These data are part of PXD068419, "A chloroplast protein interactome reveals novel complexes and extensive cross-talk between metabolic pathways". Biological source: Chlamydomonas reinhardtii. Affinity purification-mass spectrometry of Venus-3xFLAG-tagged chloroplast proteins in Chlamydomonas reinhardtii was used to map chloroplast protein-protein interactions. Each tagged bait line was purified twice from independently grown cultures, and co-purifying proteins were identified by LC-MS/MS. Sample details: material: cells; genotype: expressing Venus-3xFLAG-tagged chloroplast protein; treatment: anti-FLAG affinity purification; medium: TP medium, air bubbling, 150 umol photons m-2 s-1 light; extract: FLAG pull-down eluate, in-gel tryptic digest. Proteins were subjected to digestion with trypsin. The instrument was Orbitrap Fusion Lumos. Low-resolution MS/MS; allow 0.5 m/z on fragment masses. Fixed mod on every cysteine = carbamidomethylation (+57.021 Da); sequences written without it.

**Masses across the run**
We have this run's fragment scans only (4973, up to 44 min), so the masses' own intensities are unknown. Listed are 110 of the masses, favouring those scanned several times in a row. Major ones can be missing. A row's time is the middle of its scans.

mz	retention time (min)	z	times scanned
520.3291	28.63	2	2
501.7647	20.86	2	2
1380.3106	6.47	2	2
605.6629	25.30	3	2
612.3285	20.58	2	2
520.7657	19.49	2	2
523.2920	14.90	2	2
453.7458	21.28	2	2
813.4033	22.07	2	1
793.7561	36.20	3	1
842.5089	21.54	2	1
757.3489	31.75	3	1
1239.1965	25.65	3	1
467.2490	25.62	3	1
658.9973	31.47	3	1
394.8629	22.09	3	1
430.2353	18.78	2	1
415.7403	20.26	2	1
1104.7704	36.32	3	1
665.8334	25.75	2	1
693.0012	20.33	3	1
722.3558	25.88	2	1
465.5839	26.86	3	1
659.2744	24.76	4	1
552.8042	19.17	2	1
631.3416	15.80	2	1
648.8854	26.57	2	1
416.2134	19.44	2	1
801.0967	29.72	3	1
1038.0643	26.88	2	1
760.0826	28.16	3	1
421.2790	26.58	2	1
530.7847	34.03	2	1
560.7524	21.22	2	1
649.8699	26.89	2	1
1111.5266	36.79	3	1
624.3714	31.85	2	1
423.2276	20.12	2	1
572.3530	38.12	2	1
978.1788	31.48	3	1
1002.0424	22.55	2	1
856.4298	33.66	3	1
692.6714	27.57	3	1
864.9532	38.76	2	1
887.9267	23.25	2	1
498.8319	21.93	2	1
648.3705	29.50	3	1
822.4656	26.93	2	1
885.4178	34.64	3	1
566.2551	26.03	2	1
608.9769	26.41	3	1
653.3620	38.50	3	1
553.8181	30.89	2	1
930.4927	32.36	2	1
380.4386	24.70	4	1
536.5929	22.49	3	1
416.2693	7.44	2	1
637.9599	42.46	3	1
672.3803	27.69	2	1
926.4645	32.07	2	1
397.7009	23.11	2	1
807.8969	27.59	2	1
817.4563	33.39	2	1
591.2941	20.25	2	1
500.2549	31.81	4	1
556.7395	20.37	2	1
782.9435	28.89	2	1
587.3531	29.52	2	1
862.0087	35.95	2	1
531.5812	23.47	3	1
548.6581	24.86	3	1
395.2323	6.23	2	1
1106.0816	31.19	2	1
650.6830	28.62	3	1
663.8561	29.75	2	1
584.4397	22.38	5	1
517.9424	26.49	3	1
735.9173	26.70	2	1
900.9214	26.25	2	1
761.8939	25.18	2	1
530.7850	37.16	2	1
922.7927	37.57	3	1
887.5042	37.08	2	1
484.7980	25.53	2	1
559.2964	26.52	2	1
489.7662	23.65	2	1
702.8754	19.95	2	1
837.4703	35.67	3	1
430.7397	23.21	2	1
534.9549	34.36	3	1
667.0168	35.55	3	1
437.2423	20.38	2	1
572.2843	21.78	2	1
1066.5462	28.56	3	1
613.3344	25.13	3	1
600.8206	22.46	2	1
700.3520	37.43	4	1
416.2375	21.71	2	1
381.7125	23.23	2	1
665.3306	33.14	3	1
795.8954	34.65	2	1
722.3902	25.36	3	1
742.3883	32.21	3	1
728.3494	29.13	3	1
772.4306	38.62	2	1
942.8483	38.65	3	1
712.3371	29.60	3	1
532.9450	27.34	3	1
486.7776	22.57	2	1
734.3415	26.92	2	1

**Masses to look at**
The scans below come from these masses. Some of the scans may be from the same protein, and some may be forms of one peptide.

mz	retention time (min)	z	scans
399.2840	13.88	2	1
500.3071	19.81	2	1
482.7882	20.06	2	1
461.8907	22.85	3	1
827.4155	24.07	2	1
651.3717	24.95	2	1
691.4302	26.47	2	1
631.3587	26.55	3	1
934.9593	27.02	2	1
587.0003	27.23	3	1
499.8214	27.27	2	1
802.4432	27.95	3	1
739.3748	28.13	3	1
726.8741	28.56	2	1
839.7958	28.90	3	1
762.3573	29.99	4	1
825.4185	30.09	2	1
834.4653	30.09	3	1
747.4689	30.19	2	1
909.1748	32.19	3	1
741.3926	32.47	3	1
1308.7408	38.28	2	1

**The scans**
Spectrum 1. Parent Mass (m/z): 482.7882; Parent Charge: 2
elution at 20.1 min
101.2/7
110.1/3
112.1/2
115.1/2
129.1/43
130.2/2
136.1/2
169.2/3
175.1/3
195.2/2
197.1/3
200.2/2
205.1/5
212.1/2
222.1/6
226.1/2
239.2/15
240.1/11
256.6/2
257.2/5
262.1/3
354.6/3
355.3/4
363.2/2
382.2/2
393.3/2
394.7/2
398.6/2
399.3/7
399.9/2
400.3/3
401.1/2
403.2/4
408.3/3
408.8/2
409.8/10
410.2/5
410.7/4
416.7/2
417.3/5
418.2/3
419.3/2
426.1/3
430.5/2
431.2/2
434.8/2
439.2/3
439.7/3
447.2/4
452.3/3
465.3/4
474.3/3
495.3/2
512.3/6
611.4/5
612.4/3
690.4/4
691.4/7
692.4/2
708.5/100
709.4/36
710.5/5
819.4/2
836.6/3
Best candidate: KQPVIHSR
How sure: confident, 99%
Interpreted peaks:
101.2 → a1
110.1 → H immonium
175.1 → y1
239.2 → b2-H2O
257.2 → b2
399.3 → y3
409.8 → y7-H2O 2+
512.3 → y4
611.4 → y5
612.4 → y5 iso1
690.4 → y6-H2O
691.4 → y6-NH3
692.4 → y6-NH3 iso1
708.5 → y6
709.4 → y6 iso1
836.6 → y7

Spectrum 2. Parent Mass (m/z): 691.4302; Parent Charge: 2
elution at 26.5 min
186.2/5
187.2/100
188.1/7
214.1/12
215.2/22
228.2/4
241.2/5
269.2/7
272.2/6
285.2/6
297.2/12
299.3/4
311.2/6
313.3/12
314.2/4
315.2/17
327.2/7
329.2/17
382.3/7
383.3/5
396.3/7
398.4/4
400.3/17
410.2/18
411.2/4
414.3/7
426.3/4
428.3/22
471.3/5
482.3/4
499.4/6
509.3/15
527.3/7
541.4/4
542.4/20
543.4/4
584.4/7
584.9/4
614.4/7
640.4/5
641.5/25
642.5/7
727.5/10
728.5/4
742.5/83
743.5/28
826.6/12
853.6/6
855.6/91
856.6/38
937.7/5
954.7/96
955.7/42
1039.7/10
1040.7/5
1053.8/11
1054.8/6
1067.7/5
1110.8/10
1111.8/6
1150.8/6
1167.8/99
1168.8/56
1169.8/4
Best candidate: TIGGVVITVARPAK
How sure: confident, 99%
Interpreted peaks:
187.2 → a2
215.2 → b2
272.2 → b3
297.2 → y3-H2O
311.2 → b4-H2O
315.2 → y3
329.2 → b4
400.3 → a5
410.2 → b5-H2O
411.2 → b5-H2O iso1
428.3 → b5
471.3 → y4
499.4 → a6
509.3 → b6-H2O
542.4 → y5
543.4 → y5 iso1
640.4 → b7
641.5 → y6
642.5 → y6 iso1
742.5 → y7
743.5 → y7 iso1
855.6 → y8
856.6 → y8 iso1
937.7 → y9-NH3
954.7 → y9
955.7 → y9 iso1
1039.7 → a11
1053.8 → y10
1054.8 → y10 iso1
1067.7 → b11
1110.8 → y11
1111.8 → y11 iso1
1150.8 → y12-NH3
1167.8 → y12
1168.8 → y12 iso1

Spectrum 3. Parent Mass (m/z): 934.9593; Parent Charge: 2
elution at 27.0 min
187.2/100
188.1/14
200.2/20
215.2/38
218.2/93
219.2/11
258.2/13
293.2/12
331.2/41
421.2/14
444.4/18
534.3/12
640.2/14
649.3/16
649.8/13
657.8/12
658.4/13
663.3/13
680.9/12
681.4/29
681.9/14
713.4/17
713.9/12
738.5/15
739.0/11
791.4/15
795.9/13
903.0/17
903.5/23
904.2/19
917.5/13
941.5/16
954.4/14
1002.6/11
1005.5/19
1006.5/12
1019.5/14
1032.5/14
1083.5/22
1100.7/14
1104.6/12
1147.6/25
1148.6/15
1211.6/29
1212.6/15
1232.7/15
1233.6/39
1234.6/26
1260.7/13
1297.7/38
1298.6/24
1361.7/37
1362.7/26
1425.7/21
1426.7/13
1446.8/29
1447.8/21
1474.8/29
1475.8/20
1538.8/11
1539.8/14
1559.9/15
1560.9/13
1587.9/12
Best candidate: none found

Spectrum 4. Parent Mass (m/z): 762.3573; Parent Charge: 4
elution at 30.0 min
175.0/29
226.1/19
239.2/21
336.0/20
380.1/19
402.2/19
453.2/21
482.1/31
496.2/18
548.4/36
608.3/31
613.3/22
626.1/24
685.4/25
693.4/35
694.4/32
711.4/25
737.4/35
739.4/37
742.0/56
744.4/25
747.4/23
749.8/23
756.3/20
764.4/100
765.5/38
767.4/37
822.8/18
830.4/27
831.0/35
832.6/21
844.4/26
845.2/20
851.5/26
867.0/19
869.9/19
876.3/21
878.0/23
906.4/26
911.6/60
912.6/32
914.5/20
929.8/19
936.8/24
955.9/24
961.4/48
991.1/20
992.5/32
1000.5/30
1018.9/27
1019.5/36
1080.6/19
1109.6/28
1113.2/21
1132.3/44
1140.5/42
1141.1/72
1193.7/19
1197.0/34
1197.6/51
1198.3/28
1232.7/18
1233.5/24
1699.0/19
Best candidate: ATAGDTHLGGEDFDERLVNHFANEFQR
How sure: confident, 99%
Interpreted peaks:
175.0 → y1
226.1 → b3-H2O
685.4 → b14-H2O 2+
693.4 → y5
739.4 → a8
742.0 → y18 3+
747.4 → y6-NH3
749.8 → b15-H2O 2+
764.4 → y6
765.5 → y6 iso1
767.4 → b8
830.4 → y13 2+
844.4 → y21 3+
878.0 → y22 3+
911.6 → y7
912.6 → y7 iso1
961.4 → y15 2+
991.1 → b19-H2O 2+
992.5 → b11-H2O or y26 3+
1000.5 → b19 2+
1019.5 → y16 2+
1140.5 → y19 2+
1197.0 → y20 2+

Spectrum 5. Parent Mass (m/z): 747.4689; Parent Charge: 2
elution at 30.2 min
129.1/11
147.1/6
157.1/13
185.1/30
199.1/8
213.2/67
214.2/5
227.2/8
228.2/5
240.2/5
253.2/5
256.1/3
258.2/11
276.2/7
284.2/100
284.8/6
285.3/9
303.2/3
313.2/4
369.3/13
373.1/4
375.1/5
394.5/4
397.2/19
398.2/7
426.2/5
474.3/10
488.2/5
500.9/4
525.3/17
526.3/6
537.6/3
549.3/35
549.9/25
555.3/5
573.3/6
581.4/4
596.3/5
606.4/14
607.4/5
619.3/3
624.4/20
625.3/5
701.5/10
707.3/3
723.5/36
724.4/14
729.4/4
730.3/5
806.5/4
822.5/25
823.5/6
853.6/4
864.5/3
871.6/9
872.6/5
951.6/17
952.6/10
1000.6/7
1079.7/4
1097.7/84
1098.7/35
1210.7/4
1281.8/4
Best candidate: VLAIPEGLKVVVEK
How sure: confident, 99%
Interpreted peaks:
129.1 → y1-H2O
147.1 → y1
185.1 → a2
213.2 → b2
258.2 → y2-H2O
276.2 → y2
284.2 → b3
369.3 → a4
375.1 → y3
397.2 → b4
474.3 → y4
500.9 → y9 2+
549.3 → y10 2+
555.3 → y5-H2O
573.3 → y5
701.5 → y6
853.6 → y8-H2O
871.6 → y8
872.6 → y8 iso1
1000.6 → y9
1079.7 → y10-H2O
1097.7 → y10
1098.7 → y10 iso1
1210.7 → y11
1281.8 → y12

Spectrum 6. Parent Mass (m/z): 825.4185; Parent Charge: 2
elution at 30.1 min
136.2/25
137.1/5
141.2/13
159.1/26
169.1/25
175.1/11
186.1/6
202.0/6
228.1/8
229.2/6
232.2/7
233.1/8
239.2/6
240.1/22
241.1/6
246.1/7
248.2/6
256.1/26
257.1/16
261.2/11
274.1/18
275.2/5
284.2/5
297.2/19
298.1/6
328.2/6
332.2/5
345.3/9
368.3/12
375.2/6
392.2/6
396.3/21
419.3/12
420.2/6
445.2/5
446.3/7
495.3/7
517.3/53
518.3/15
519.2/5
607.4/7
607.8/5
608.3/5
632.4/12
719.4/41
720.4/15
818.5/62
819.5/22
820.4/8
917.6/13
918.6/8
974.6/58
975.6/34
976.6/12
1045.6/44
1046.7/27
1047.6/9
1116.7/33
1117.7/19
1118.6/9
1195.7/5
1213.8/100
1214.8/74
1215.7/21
Best candidate: WSYPAAGVVSDATLGR
How sure: confident, 99%
Interpreted peaks:
136.2 → Y immonium
175.1 → y1
232.2 → y2
246.1 → a2
256.1 → b2-H2O
274.1 → b2
328.2 → y3-NH3
345.3 → y3
419.3 → b3-H2O
446.3 → y4
517.3 → y5
518.3 → y5 iso1
607.4 → y13 2+
632.4 → y6
719.4 → y7
720.4 → y7 iso1
818.5 → y8
819.5 → y8 iso1
917.6 → y9
918.6 → y9 iso1
974.6 → y10
975.6 → y10 iso1
1045.6 → y11
1046.7 → y11 iso1
1116.7 → y12
1117.7 → y12 iso1
1195.7 → y13-H2O
1213.8 → y13
1214.8 → y13 iso1

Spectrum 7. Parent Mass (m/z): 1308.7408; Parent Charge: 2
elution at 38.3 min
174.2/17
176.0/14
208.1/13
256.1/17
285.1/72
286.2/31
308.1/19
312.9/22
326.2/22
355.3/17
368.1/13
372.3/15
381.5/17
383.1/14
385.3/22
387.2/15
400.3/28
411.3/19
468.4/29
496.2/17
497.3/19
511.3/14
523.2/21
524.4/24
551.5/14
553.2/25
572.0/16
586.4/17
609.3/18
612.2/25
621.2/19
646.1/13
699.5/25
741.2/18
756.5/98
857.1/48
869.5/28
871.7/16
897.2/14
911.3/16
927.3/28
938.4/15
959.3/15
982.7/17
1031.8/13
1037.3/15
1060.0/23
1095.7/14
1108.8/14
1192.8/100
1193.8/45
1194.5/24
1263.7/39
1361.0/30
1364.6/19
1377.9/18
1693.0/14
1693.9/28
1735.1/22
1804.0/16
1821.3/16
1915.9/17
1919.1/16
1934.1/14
Best candidate: GLNIGDIIQSDLNAPILIGNSLPLR
How sure: confident, 99%
Interpreted peaks:
285.1 → b3
385.3 → y3
553.2 → b6-NH3
699.5 → y6
756.5 → y7
869.5 → y8
911.3 → y17 2+
982.7 → y9
1095.7 → y10
1192.8 → y11
1193.8 → y11 iso1
1263.7 → y12
1377.9 → y13
1693.0 → y16
1804.0 → y17-NH3
1934.1 → y18

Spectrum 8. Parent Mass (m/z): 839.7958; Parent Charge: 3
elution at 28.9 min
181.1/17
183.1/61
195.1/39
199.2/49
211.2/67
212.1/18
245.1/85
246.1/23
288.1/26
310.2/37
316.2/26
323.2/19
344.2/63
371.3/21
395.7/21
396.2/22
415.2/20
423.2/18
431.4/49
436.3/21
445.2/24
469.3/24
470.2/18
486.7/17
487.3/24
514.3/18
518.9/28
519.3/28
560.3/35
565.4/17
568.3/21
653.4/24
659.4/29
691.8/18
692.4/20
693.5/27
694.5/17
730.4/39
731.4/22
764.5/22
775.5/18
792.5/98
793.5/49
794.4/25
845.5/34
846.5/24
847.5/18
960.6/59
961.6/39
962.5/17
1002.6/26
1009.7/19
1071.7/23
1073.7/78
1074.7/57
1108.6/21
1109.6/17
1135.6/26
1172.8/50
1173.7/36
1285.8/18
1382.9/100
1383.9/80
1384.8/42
Best candidate: GHKIEQVPM[Oxidation]VPLVLDDAVEGVKK
How sure: confident, 99%
Interpreted peaks:
195.1 → b2
323.2 → b3
431.4 → y4
436.3 → b4
445.2 → b8 2+
518.9 → b9 2+
560.3 → y5
565.4 → b5
568.3 → b10 2+
659.4 → y6
691.8 → y13 2+
693.5 → b6
730.4 → y7
731.4 → y7 iso1
764.5 → a7
775.5 → b7-NH3 or y21 3+
792.5 → b7
793.5 → b7 iso1
845.5 → y8
846.5 → y8 iso1
960.6 → y9
961.6 → y9 iso1
1073.7 → y10
1074.7 → y10 iso1
1135.6 → b10
1172.8 → y11
1173.7 → y11 iso1
1285.8 → y12
1382.9 → y13
1383.9 → y13 iso1

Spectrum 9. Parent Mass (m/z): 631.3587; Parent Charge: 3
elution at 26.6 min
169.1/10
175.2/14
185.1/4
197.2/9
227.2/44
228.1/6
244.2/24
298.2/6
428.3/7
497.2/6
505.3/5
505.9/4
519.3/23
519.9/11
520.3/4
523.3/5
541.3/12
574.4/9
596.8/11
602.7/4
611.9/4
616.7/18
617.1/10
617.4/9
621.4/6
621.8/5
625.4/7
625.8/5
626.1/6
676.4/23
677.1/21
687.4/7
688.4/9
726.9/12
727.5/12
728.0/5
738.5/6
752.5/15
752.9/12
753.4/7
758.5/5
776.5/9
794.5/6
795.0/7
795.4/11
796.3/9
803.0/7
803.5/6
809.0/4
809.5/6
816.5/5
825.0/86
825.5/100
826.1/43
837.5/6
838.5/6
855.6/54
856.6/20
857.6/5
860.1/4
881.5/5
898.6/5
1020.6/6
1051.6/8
Best candidate: SRPVTPWGRPALGQLTR
How sure: confident, 99%
Interpreted peaks:
175.2 → y1
227.2 → b2-NH3
244.2 → b2
428.3 → y8 2+
519.3 → b9 2+
523.3 → b5-H2O
541.3 → b5
574.4 → y5
621.4 → b6-NH3
676.4 → y12 2+
687.4 → y6
688.4 → b13 2+
726.9 → y13 2+
752.5 → b14 2+
758.5 → y7
776.5 → y14 2+
809.0 → b15 2+
825.0 → y15 2+
855.6 → y8
856.6 → y8 iso1
881.5 → b8

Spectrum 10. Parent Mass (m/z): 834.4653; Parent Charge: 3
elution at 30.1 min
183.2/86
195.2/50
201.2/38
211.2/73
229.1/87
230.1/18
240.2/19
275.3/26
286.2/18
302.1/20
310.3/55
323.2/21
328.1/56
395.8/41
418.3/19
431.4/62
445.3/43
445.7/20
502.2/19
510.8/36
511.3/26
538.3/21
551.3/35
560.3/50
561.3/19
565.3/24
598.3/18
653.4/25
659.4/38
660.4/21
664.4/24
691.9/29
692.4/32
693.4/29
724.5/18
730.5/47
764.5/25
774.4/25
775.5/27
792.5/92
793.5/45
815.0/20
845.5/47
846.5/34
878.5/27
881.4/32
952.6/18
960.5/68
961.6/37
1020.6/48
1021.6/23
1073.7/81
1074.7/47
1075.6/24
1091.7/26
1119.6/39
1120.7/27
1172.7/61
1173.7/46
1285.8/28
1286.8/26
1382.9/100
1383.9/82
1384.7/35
Relative to scan 8, this peptide measures about 15.99 Da lighter. The peaks in common include that scan's y6, y7, y8, y9, y10, y11, y12 and y13. Shifted by that mass, divided by the ion's charge: scan 8's b9 2+ to 510.8, b10 to 1119.6.
Best candidate: GHKIEQVPMVPLVLDDAVEGVKK
How sure: confident, 99%
Interpreted peaks:
195.2 → b2
275.3 → y2
323.2 → b3
418.3 → b4-H2O
431.4 → y4
445.3 → b8 2+
510.8 → b9 2+
538.3 → y15 3+
560.3 → y5
561.3 → y5 iso1
565.3 → b5
659.4 → y6
660.4 → y6 iso1
692.4 → y13 2+
730.5 → y7
774.4 → b7-H2O
775.5 → b7-NH3
792.5 → b7
793.5 → b7 iso1
845.5 → y8
960.5 → y9
961.6 → y9 iso1
1020.6 → b9
1021.6 → b9 iso1
1073.7 → y10
1074.7 → y10 iso1
1091.7 → a10
1119.6 → b10
1120.7 → b10 iso1
1172.7 → y11
1173.7 → y11 iso1
1285.8 → y12
1286.8 → y12 iso1
1382.9 → y13
1383.9 → y13 iso1

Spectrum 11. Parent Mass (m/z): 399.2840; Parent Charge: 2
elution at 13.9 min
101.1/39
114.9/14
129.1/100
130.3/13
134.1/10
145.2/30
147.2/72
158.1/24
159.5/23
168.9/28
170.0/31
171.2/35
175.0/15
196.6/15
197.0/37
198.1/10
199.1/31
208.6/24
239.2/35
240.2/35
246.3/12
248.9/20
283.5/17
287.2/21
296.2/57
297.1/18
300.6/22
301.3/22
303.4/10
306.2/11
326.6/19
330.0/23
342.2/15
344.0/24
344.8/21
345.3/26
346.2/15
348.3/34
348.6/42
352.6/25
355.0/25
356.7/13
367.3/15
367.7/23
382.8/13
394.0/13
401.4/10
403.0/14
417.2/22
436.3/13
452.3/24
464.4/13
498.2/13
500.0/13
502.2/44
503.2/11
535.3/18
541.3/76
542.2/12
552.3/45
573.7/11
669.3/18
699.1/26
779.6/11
Best candidate: KKPVVVK
How sure: fairly confident, 95%
Interpreted peaks:
101.1 → a1
129.1 → y1-H2O
147.2 → y1
239.2 → b2-H2O
246.3 → y2
345.3 → y3
436.3 → b4-NH3
535.3 → b5-NH3
541.3 → y5
542.2 → y5 iso1
552.3 → b5
669.3 → y6

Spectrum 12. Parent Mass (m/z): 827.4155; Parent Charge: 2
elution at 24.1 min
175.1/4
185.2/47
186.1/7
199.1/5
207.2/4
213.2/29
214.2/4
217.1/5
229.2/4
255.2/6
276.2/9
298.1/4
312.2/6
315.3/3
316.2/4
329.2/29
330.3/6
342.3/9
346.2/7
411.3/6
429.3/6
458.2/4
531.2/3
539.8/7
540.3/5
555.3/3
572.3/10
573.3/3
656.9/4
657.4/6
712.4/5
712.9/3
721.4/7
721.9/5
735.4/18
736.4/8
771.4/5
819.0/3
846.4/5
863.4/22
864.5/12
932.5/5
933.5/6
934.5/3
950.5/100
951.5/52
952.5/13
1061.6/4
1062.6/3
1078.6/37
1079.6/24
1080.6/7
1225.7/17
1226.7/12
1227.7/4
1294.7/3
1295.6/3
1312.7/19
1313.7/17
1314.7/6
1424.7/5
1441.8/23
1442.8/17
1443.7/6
Best candidate: LVESFKSQYNEGPR
How sure: confident, 99%
Interpreted peaks:
175.1 → y1
185.2 → a2
213.2 → b2
255.2 → y2-NH3
312.2 → y3-NH3
329.2 → y3
342.3 → b3
411.3 → b4-H2O
429.3 → b4
458.2 → y4
539.8 → y9 2+
555.3 → y5-NH3
572.3 → y5
573.3 → y5 iso1
656.9 → y11 2+
721.4 → y12 2+
735.4 → y6
736.4 → y6 iso1
846.4 → y7-NH3
863.4 → y7
864.5 → y7 iso1
932.5 → y8-H2O
933.5 → y8-NH3
934.5 → y8-NH3 iso1
950.5 → y8
951.5 → y8 iso1
1061.6 → y9-NH3
1062.6 → y9-NH3 iso1
1078.6 → y9
1079.6 → y9 iso1
1225.7 → y10
1226.7 → y10 iso1
1294.7 → y11-H2O
1295.6 → y11-NH3
1312.7 → y11
1313.7 → y11 iso1
1424.7 → y12-NH3
1441.8 → y12
1442.8 → y12 iso1

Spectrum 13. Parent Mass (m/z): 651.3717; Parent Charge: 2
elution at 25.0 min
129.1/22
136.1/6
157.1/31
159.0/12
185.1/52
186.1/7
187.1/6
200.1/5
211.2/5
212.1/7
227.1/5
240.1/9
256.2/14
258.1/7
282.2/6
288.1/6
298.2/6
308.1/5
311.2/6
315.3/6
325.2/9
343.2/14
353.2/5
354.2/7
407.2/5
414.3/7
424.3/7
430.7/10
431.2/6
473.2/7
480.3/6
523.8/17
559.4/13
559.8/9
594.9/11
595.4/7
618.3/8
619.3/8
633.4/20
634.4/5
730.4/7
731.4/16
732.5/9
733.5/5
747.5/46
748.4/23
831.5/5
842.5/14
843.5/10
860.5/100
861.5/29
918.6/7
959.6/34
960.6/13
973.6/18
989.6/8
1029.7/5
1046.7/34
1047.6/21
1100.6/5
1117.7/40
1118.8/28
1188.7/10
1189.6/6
Best candidate: LAASVLNCGLRK
How sure: confident, 99%
Interpreted peaks:
129.1 → y1-H2O
157.1 → a2
185.1 → b2
256.2 → b3
315.3 → a4
325.2 → b4-H2O
343.2 → b4
414.3 → a5
424.3 → b5-H2O
430.7 → y7 2+
473.2 → y4
480.3 → y8 2+
523.8 → y9 2+
559.4 → y10 2+
594.9 → y11 2+
633.4 → y5
634.4 → y5 iso1
730.4 → y6-NH3
747.5 → y6
748.4 → y6 iso1
842.5 → y7-H2O
860.5 → y7
861.5 → y7 iso1
959.6 → y8
960.6 → y8 iso1
1046.7 → y9
1047.6 → y9 iso1
1100.6 → y10-NH3
1117.7 → y10
1118.8 → y10 iso1
1188.7 → y11
1189.6 → y11 iso1

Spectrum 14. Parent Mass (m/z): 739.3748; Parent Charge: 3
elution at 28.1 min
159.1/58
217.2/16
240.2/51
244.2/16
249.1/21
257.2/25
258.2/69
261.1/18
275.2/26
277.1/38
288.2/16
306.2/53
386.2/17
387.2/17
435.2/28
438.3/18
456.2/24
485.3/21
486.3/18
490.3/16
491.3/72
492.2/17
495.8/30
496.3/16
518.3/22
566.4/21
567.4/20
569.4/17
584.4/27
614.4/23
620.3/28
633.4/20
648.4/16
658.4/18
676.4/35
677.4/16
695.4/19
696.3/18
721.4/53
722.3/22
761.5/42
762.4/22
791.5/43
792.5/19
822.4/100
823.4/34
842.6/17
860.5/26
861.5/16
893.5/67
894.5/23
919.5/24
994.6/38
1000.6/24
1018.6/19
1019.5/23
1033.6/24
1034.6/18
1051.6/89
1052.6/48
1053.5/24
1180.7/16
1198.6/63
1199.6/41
Best candidate: SAFEKLDKVFGTATTESEQK
How sure: confident, 99%
Interpreted peaks:
159.1 → b2
257.2 → y2-H2O
258.2 → y2-NH3
275.2 → y2
288.2 → b3-H2O
306.2 → b3
386.2 → y3-H2O
435.2 → b4
491.3 → y4
492.2 → y4 iso1
620.3 → y5
648.4 → b18 3+ or a6
658.4 → b6-H2O
676.4 → b6
677.4 → b6 iso1
721.4 → y6
722.3 → y6 iso1
791.5 → b7
792.5 → b7 iso1
822.4 → y7
823.4 → y7 iso1
893.5 → y8
894.5 → y8 iso1
919.5 → b8
994.6 → y9
1000.6 → b9-H2O
1018.6 → b9
1033.6 → y10-H2O
1034.6 → y10-H2O iso1
1051.6 → y10
1052.6 → y10 iso1
1198.6 → y11
1199.6 → y11 iso1

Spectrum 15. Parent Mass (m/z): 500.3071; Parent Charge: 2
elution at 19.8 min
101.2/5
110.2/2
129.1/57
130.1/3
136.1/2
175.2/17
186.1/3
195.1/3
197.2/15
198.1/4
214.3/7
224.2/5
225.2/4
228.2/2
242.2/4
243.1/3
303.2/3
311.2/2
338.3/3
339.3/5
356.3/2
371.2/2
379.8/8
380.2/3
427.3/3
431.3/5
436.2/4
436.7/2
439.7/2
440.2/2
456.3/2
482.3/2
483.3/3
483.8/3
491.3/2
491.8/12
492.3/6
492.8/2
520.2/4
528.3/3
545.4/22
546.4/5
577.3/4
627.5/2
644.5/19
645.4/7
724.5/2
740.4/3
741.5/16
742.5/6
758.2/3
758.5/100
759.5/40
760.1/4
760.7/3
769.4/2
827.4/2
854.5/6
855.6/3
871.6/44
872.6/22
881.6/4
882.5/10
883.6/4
Best candidate: KINVNQKR
How sure: confident, 99%
Interpreted peaks:
101.2 → a1
175.2 → y1
214.3 → a2
224.2 → b2-H2O
242.2 → b2
303.2 → y2
338.3 → b3-H2O
339.3 → b3-NH3
356.3 → b3
431.3 → y3
528.3 → y4-NH3
545.4 → y4
546.4 → y4 iso1
627.5 → y5-NH3
644.5 → y5
645.4 → y5 iso1
741.5 → y6-NH3
742.5 → y6-NH3 iso1
758.5 → y6
759.5 → y6 iso1
854.5 → y7-NH3
855.6 → y7-NH3 iso1
871.6 → y7
872.6 → y7 iso1

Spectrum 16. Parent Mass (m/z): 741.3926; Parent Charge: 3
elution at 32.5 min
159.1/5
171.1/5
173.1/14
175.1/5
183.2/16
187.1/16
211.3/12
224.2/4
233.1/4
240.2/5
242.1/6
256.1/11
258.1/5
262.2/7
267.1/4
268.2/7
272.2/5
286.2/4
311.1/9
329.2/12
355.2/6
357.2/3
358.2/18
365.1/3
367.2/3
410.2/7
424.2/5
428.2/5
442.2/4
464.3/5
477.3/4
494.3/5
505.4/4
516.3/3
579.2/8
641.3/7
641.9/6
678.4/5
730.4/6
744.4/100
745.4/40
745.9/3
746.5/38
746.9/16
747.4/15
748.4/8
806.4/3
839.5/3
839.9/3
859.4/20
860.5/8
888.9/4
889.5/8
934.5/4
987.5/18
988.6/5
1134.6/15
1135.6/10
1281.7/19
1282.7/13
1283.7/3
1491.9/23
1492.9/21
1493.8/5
Best candidate: ATSSVVSVPIFFKDPMNINR
How sure: confident, 99%
Interpreted peaks:
173.1 → b2
175.1 → y1
242.1 → b3-H2O
272.2 → y2-NH3
329.2 → b4-H2O
494.3 → y8 2+
516.3 → y4
641.3 → y10 2+
744.4 → y6
745.4 → y6 iso1
839.5 → y14 2+
859.4 → y7
860.5 → y7 iso1
888.9 → y15 2+
987.5 → y8
988.6 → y8 iso1
1134.6 → y9
1135.6 → y9 iso1
1281.7 → y10
1282.7 → y10 iso1
1491.9 → y12
1492.9 → y12 iso1

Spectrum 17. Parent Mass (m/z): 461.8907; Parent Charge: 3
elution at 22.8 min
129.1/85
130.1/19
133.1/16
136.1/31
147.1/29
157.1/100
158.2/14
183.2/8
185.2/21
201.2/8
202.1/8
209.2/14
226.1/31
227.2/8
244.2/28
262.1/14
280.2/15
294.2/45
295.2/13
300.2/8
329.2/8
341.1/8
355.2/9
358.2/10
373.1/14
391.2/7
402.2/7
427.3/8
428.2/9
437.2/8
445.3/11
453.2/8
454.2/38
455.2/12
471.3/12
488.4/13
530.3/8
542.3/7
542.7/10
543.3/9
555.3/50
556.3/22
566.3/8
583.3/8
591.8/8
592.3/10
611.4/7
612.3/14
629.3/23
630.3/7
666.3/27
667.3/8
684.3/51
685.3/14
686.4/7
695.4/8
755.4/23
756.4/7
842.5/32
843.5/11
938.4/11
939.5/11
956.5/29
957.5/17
Best candidate: ALDKNSAETCFK
How sure: confident, 99%
Interpreted peaks:
129.1 → y1-H2O
147.1 → y1
157.1 → a2
185.2 → b2
294.2 → y2
300.2 → b3
428.2 → b4
437.2 → y3-NH3
454.2 → y3
455.2 → y3 iso1
542.3 → b5
542.7 → y9 2+
555.3 → y4
556.3 → y4 iso1
611.4 → b6-H2O
629.3 → b6
630.3 → b6 iso1
666.3 → y5-H2O
684.3 → y5
685.3 → y5 iso1
755.4 → y6
756.4 → y6 iso1
842.5 → y7
843.5 → y7 iso1
938.4 → y8-H2O
956.5 → y8
957.5 → y8 iso1

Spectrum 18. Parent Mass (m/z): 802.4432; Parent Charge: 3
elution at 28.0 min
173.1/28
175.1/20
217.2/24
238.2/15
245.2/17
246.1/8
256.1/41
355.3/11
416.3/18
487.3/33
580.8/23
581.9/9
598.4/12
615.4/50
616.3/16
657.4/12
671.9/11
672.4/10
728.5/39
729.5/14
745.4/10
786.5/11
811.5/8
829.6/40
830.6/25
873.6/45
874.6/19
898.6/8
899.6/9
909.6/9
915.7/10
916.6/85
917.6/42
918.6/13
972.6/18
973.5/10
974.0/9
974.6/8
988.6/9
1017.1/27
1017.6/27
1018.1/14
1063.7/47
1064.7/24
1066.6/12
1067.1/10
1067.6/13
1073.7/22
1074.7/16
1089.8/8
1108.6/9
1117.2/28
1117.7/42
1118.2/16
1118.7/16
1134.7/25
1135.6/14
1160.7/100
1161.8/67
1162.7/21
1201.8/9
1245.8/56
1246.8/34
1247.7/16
Best candidate: ATTVSELRGTTKPFSTLQAAVAR
How sure: confident, 99%
Interpreted peaks:
173.1 → b2
175.1 → y1
256.1 → b3-H2O
355.3 → b4-H2O
416.3 → y4
487.3 → y5
580.8 → y11 2+
598.4 → y6-NH3
615.4 → y6
616.3 → y6 iso1
671.9 → b13 2+
728.5 → y7
729.5 → y7 iso1
745.4 → b14 2+ or y21 3+
811.5 → y8-H2O
829.6 → y8
830.6 → y8 iso1
899.6 → y9-NH3
915.7 → b9
916.6 → y9
917.6 → y9 iso1
974.0 → y18 2+
988.6 → a10
1017.1 → y19 2+
1063.7 → y10
1064.7 → y10 iso1
1066.6 → y20 2+
1089.8 → a11
1117.2 → y21 2+
1117.7 → b11
1160.7 → y11
1161.8 → y11 iso1
1245.8 → b12
1246.8 → b12 iso1

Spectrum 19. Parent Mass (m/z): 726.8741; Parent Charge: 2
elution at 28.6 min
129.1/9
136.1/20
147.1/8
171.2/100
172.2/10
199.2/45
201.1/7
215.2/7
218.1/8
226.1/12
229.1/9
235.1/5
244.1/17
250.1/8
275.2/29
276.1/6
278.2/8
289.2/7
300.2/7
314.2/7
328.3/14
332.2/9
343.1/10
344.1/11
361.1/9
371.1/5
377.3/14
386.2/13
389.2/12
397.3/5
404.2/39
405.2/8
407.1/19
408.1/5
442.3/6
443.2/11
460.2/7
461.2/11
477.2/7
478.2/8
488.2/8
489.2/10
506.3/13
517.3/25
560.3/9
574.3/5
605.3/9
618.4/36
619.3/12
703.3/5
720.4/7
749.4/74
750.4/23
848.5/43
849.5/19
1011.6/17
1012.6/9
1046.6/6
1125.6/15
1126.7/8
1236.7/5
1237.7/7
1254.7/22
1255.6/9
Best candidate: VVENYVMTIEGAK
How sure: confident, 99%
Interpreted peaks:
129.1 → y1-H2O
136.1 → Y immonium
147.1 → y1
171.2 → a2
199.2 → b2
201.1 → y2-NH3
218.1 → y2
275.2 → y3
300.2 → a3
328.3 → b3
386.2 → y4-H2O
404.2 → y4
405.2 → y4 iso1
442.3 → b4
506.3 → y9 2+
517.3 → y5
605.3 → b5
618.4 → y6
619.3 → y6 iso1
749.4 → y7
750.4 → y7 iso1
848.5 → y8
849.5 → y8 iso1
1011.6 → y9
1012.6 → y9 iso1
1125.6 → y10
1126.7 → y10 iso1
1236.7 → y11-H2O
1237.7 → y11-NH3
1254.7 → y11
1255.6 → y11 iso1

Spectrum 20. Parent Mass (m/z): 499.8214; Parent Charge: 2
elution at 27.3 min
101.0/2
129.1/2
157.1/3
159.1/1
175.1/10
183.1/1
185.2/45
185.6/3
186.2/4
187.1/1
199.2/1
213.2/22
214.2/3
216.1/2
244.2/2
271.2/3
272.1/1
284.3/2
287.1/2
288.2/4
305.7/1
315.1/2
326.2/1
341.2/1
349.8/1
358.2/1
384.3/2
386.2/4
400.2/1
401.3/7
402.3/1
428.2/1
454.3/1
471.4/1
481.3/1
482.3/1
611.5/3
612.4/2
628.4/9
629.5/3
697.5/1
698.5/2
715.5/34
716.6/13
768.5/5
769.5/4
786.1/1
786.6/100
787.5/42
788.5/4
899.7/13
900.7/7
Best candidate: VLASQVLIR
How sure: confident, 99%
Interpreted peaks:
157.1 → y1-H2O
175.1 → y1
185.2 → a2
213.2 → b2
271.2 → y2-NH3
284.3 → b3
288.2 → y2
384.3 → y3-NH3
401.3 → y3
402.3 → y3 iso1
611.5 → y5-NH3
628.4 → y5
629.5 → y5 iso1
715.5 → y6
716.6 → y6 iso1
768.5 → y7-H2O
786.6 → y7
787.5 → y7 iso1
899.7 → y8
900.7 → y8 iso1

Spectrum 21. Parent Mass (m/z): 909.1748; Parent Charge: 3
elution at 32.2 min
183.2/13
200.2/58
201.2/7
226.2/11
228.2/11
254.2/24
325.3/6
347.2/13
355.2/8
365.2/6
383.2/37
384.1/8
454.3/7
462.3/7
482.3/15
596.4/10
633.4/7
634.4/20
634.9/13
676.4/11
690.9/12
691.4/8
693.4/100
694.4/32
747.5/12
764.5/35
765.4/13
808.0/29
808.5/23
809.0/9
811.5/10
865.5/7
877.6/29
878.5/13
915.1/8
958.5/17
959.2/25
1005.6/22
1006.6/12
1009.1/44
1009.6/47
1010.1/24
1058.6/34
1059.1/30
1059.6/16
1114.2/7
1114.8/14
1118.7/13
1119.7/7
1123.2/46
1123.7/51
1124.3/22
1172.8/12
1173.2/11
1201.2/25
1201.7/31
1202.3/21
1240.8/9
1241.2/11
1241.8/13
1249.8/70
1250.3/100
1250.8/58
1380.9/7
Best candidate: NLPGVEVTSVDRLNLLQLAPGGHLGR
How sure: confident, 99%
Interpreted peaks:
200.2 → a2
228.2 → b2
325.3 → b3
347.2 → y7 2+
365.2 → b4-NH3
482.3 → y4
596.4 → y6
634.4 → b12 2+
676.4 → y7-NH3
690.9 → b13 2+
693.4 → y7
694.4 → y7 iso1
747.5 → y8-NH3
764.5 → y8
765.4 → y8 iso1
808.0 → y15 2+
877.6 → y9
878.5 → y9 iso1
915.1 → y17 2+
958.5 → y18 2+
1005.6 → y10
1006.6 → y10 iso1
1009.1 → y19 2+
1058.6 → y20 2+
1118.7 → y11
1119.7 → y11 iso1
1172.8 → y22 2+
1201.2 → y23 2+
1240.8 → y24-H2O 2+
1249.8 → y24 2+
1380.9 → b13

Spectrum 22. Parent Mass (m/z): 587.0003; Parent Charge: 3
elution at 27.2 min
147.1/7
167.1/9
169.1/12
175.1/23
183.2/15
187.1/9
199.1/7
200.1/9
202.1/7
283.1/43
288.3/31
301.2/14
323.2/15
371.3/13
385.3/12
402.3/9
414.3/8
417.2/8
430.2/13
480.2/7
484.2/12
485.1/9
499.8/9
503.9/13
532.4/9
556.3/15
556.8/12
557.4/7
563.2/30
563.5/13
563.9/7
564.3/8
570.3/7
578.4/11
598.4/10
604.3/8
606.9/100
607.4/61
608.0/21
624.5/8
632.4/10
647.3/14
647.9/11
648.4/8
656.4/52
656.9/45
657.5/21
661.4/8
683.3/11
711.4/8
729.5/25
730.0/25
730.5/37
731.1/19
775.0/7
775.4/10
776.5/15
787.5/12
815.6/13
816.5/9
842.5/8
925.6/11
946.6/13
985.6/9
Best candidate: EGNFVTIRLPSKEIR
How sure: confident, 99%
Interpreted peaks:
169.1 → b2-H2O
175.1 → y1
187.1 → b2
283.1 → b3-H2O
288.3 → y2
301.2 → b3
417.2 → y3
430.2 → b4-H2O
499.8 → y8 2+
556.3 → y9 2+
606.9 → y10 2+
632.4 → y5
656.4 → y11 2+
729.5 → y6
730.0 → y12 2+
815.6 → y14 2+
842.5 → y7

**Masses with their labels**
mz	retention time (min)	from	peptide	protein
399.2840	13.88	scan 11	KKPVVVK	60S ribosomal protein L7a (A0A2K3D4Q4)
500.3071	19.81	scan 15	KINVNQKR	Large ribosomal subunit protein uL4 C-terminal domain-containing protein (A8J0I0)
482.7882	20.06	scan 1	KQPVIHSR	Ribosomal protein L19 (A8IA18)
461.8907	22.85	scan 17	ALDKNSAETCFK	60S ribosomal protein L7a (A0A2K3D4Q4)
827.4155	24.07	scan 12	LVESFKSQYNEGPR	60S ribosomal protein L7a (A0A2K3D4Q4)
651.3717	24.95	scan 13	LAASVLNCGLRK	Ribosomal protein L19 (A8IA18)
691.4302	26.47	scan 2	TIGGVVITVARPAK	Flagellar associated protein (A0A2K3D6N5)
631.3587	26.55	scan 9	SRPVTPWGRPALGQLTR	rpl2
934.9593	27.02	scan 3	unlabelled	-
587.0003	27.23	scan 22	EGNFVTIRLPSKEIR	rpl2
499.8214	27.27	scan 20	VLASQVLIR	Flagellar associated protein (A0A2K3D6N5)
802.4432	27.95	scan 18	ATTVSELRGTTKPFSTLQAAVAR	Dihydrolipoamide acetyltransferase component of pyruvate dehydrogenase complex (A0A2K3DW88)
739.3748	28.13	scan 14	SAFEKLDKVFGTATTESEQK	Large ribosomal subunit protein uL4 C-terminal domain-containing protein (A8J0I0)
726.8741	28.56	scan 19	VVENYVMTIEGAK	Flagellar associated protein (A0A2K3D6N5)
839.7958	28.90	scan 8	GHKIEQVPM[Oxidation]VPLVLDDAVEGVKK	Large ribosomal subunit protein uL4 C-terminal domain-containing protein (A8J0I0)
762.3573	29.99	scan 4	ATAGDTHLGGEDFDERLVNHFANEFQR	HSP70
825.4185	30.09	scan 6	WSYPAAGVVSDATLGR	Flagellar associated protein (A0A2K3D6N5)
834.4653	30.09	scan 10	GHKIEQVPMVPLVLDDAVEGVKK	Large ribosomal subunit protein uL4 C-terminal domain-containing protein (A8J0I0)
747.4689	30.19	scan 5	VLAIPEGLKVVVEK	Large ribosomal subunit protein uL6 alpha-beta domain-containing protein (A8J503)
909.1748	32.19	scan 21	NLPGVEVTSVDRLNLLQLAPGGHLGR	Large ribosomal subunit protein uL4 C-terminal domain-containing protein (A8J0I0)
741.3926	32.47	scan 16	ATSSVVSVPIFFKDPMNINR	Flagellar associated protein (A0A2K3D6N5)
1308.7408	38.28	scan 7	GLNIGDIIQSDLNAPILIGNSLPLR	rpl2

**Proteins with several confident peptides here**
- Scans 1 and 13: 2 peptides of Ribosomal protein L19 (CHLRE_02g075700v5, A8IA18). These scans cover residues 10-21 and 53-60 of its 200 residues.
- Scans 2, 6, 16, 19 and 20: 5 peptides of Flagellar associated protein (CHLRE_12g544450v5, A0A2K3D6N5). These scans cover residues 320-332, 358-366, 632-651, 670-685 and 734-747 of its 784 residues.
- Scans 7, 9 and 22: 3 peptides of Large ribosomal subunit protein uL2c (rpl2, Q8HTL2). These scans cover residues 111-135, 170-184 and 246-262 of its 278 residues.
- Scans 8, 10, 14, 15 and 21: 4 peptides of Large ribosomal subunit protein uL4 C-terminal domain-containing protein (CHLRE_09g397697v5, A8J0I0). These scans cover residues 114-121, 141-163, 223-248 and 255-274 of its 410 residues.
- Scans 11, 12 and 17: 3 peptides of 60S ribosomal protein L7a (CHLRE_12g529651v5, A0A2K3D4Q4). These scans cover residues 16-27, 60-66 and 147-160 of its 193 residues.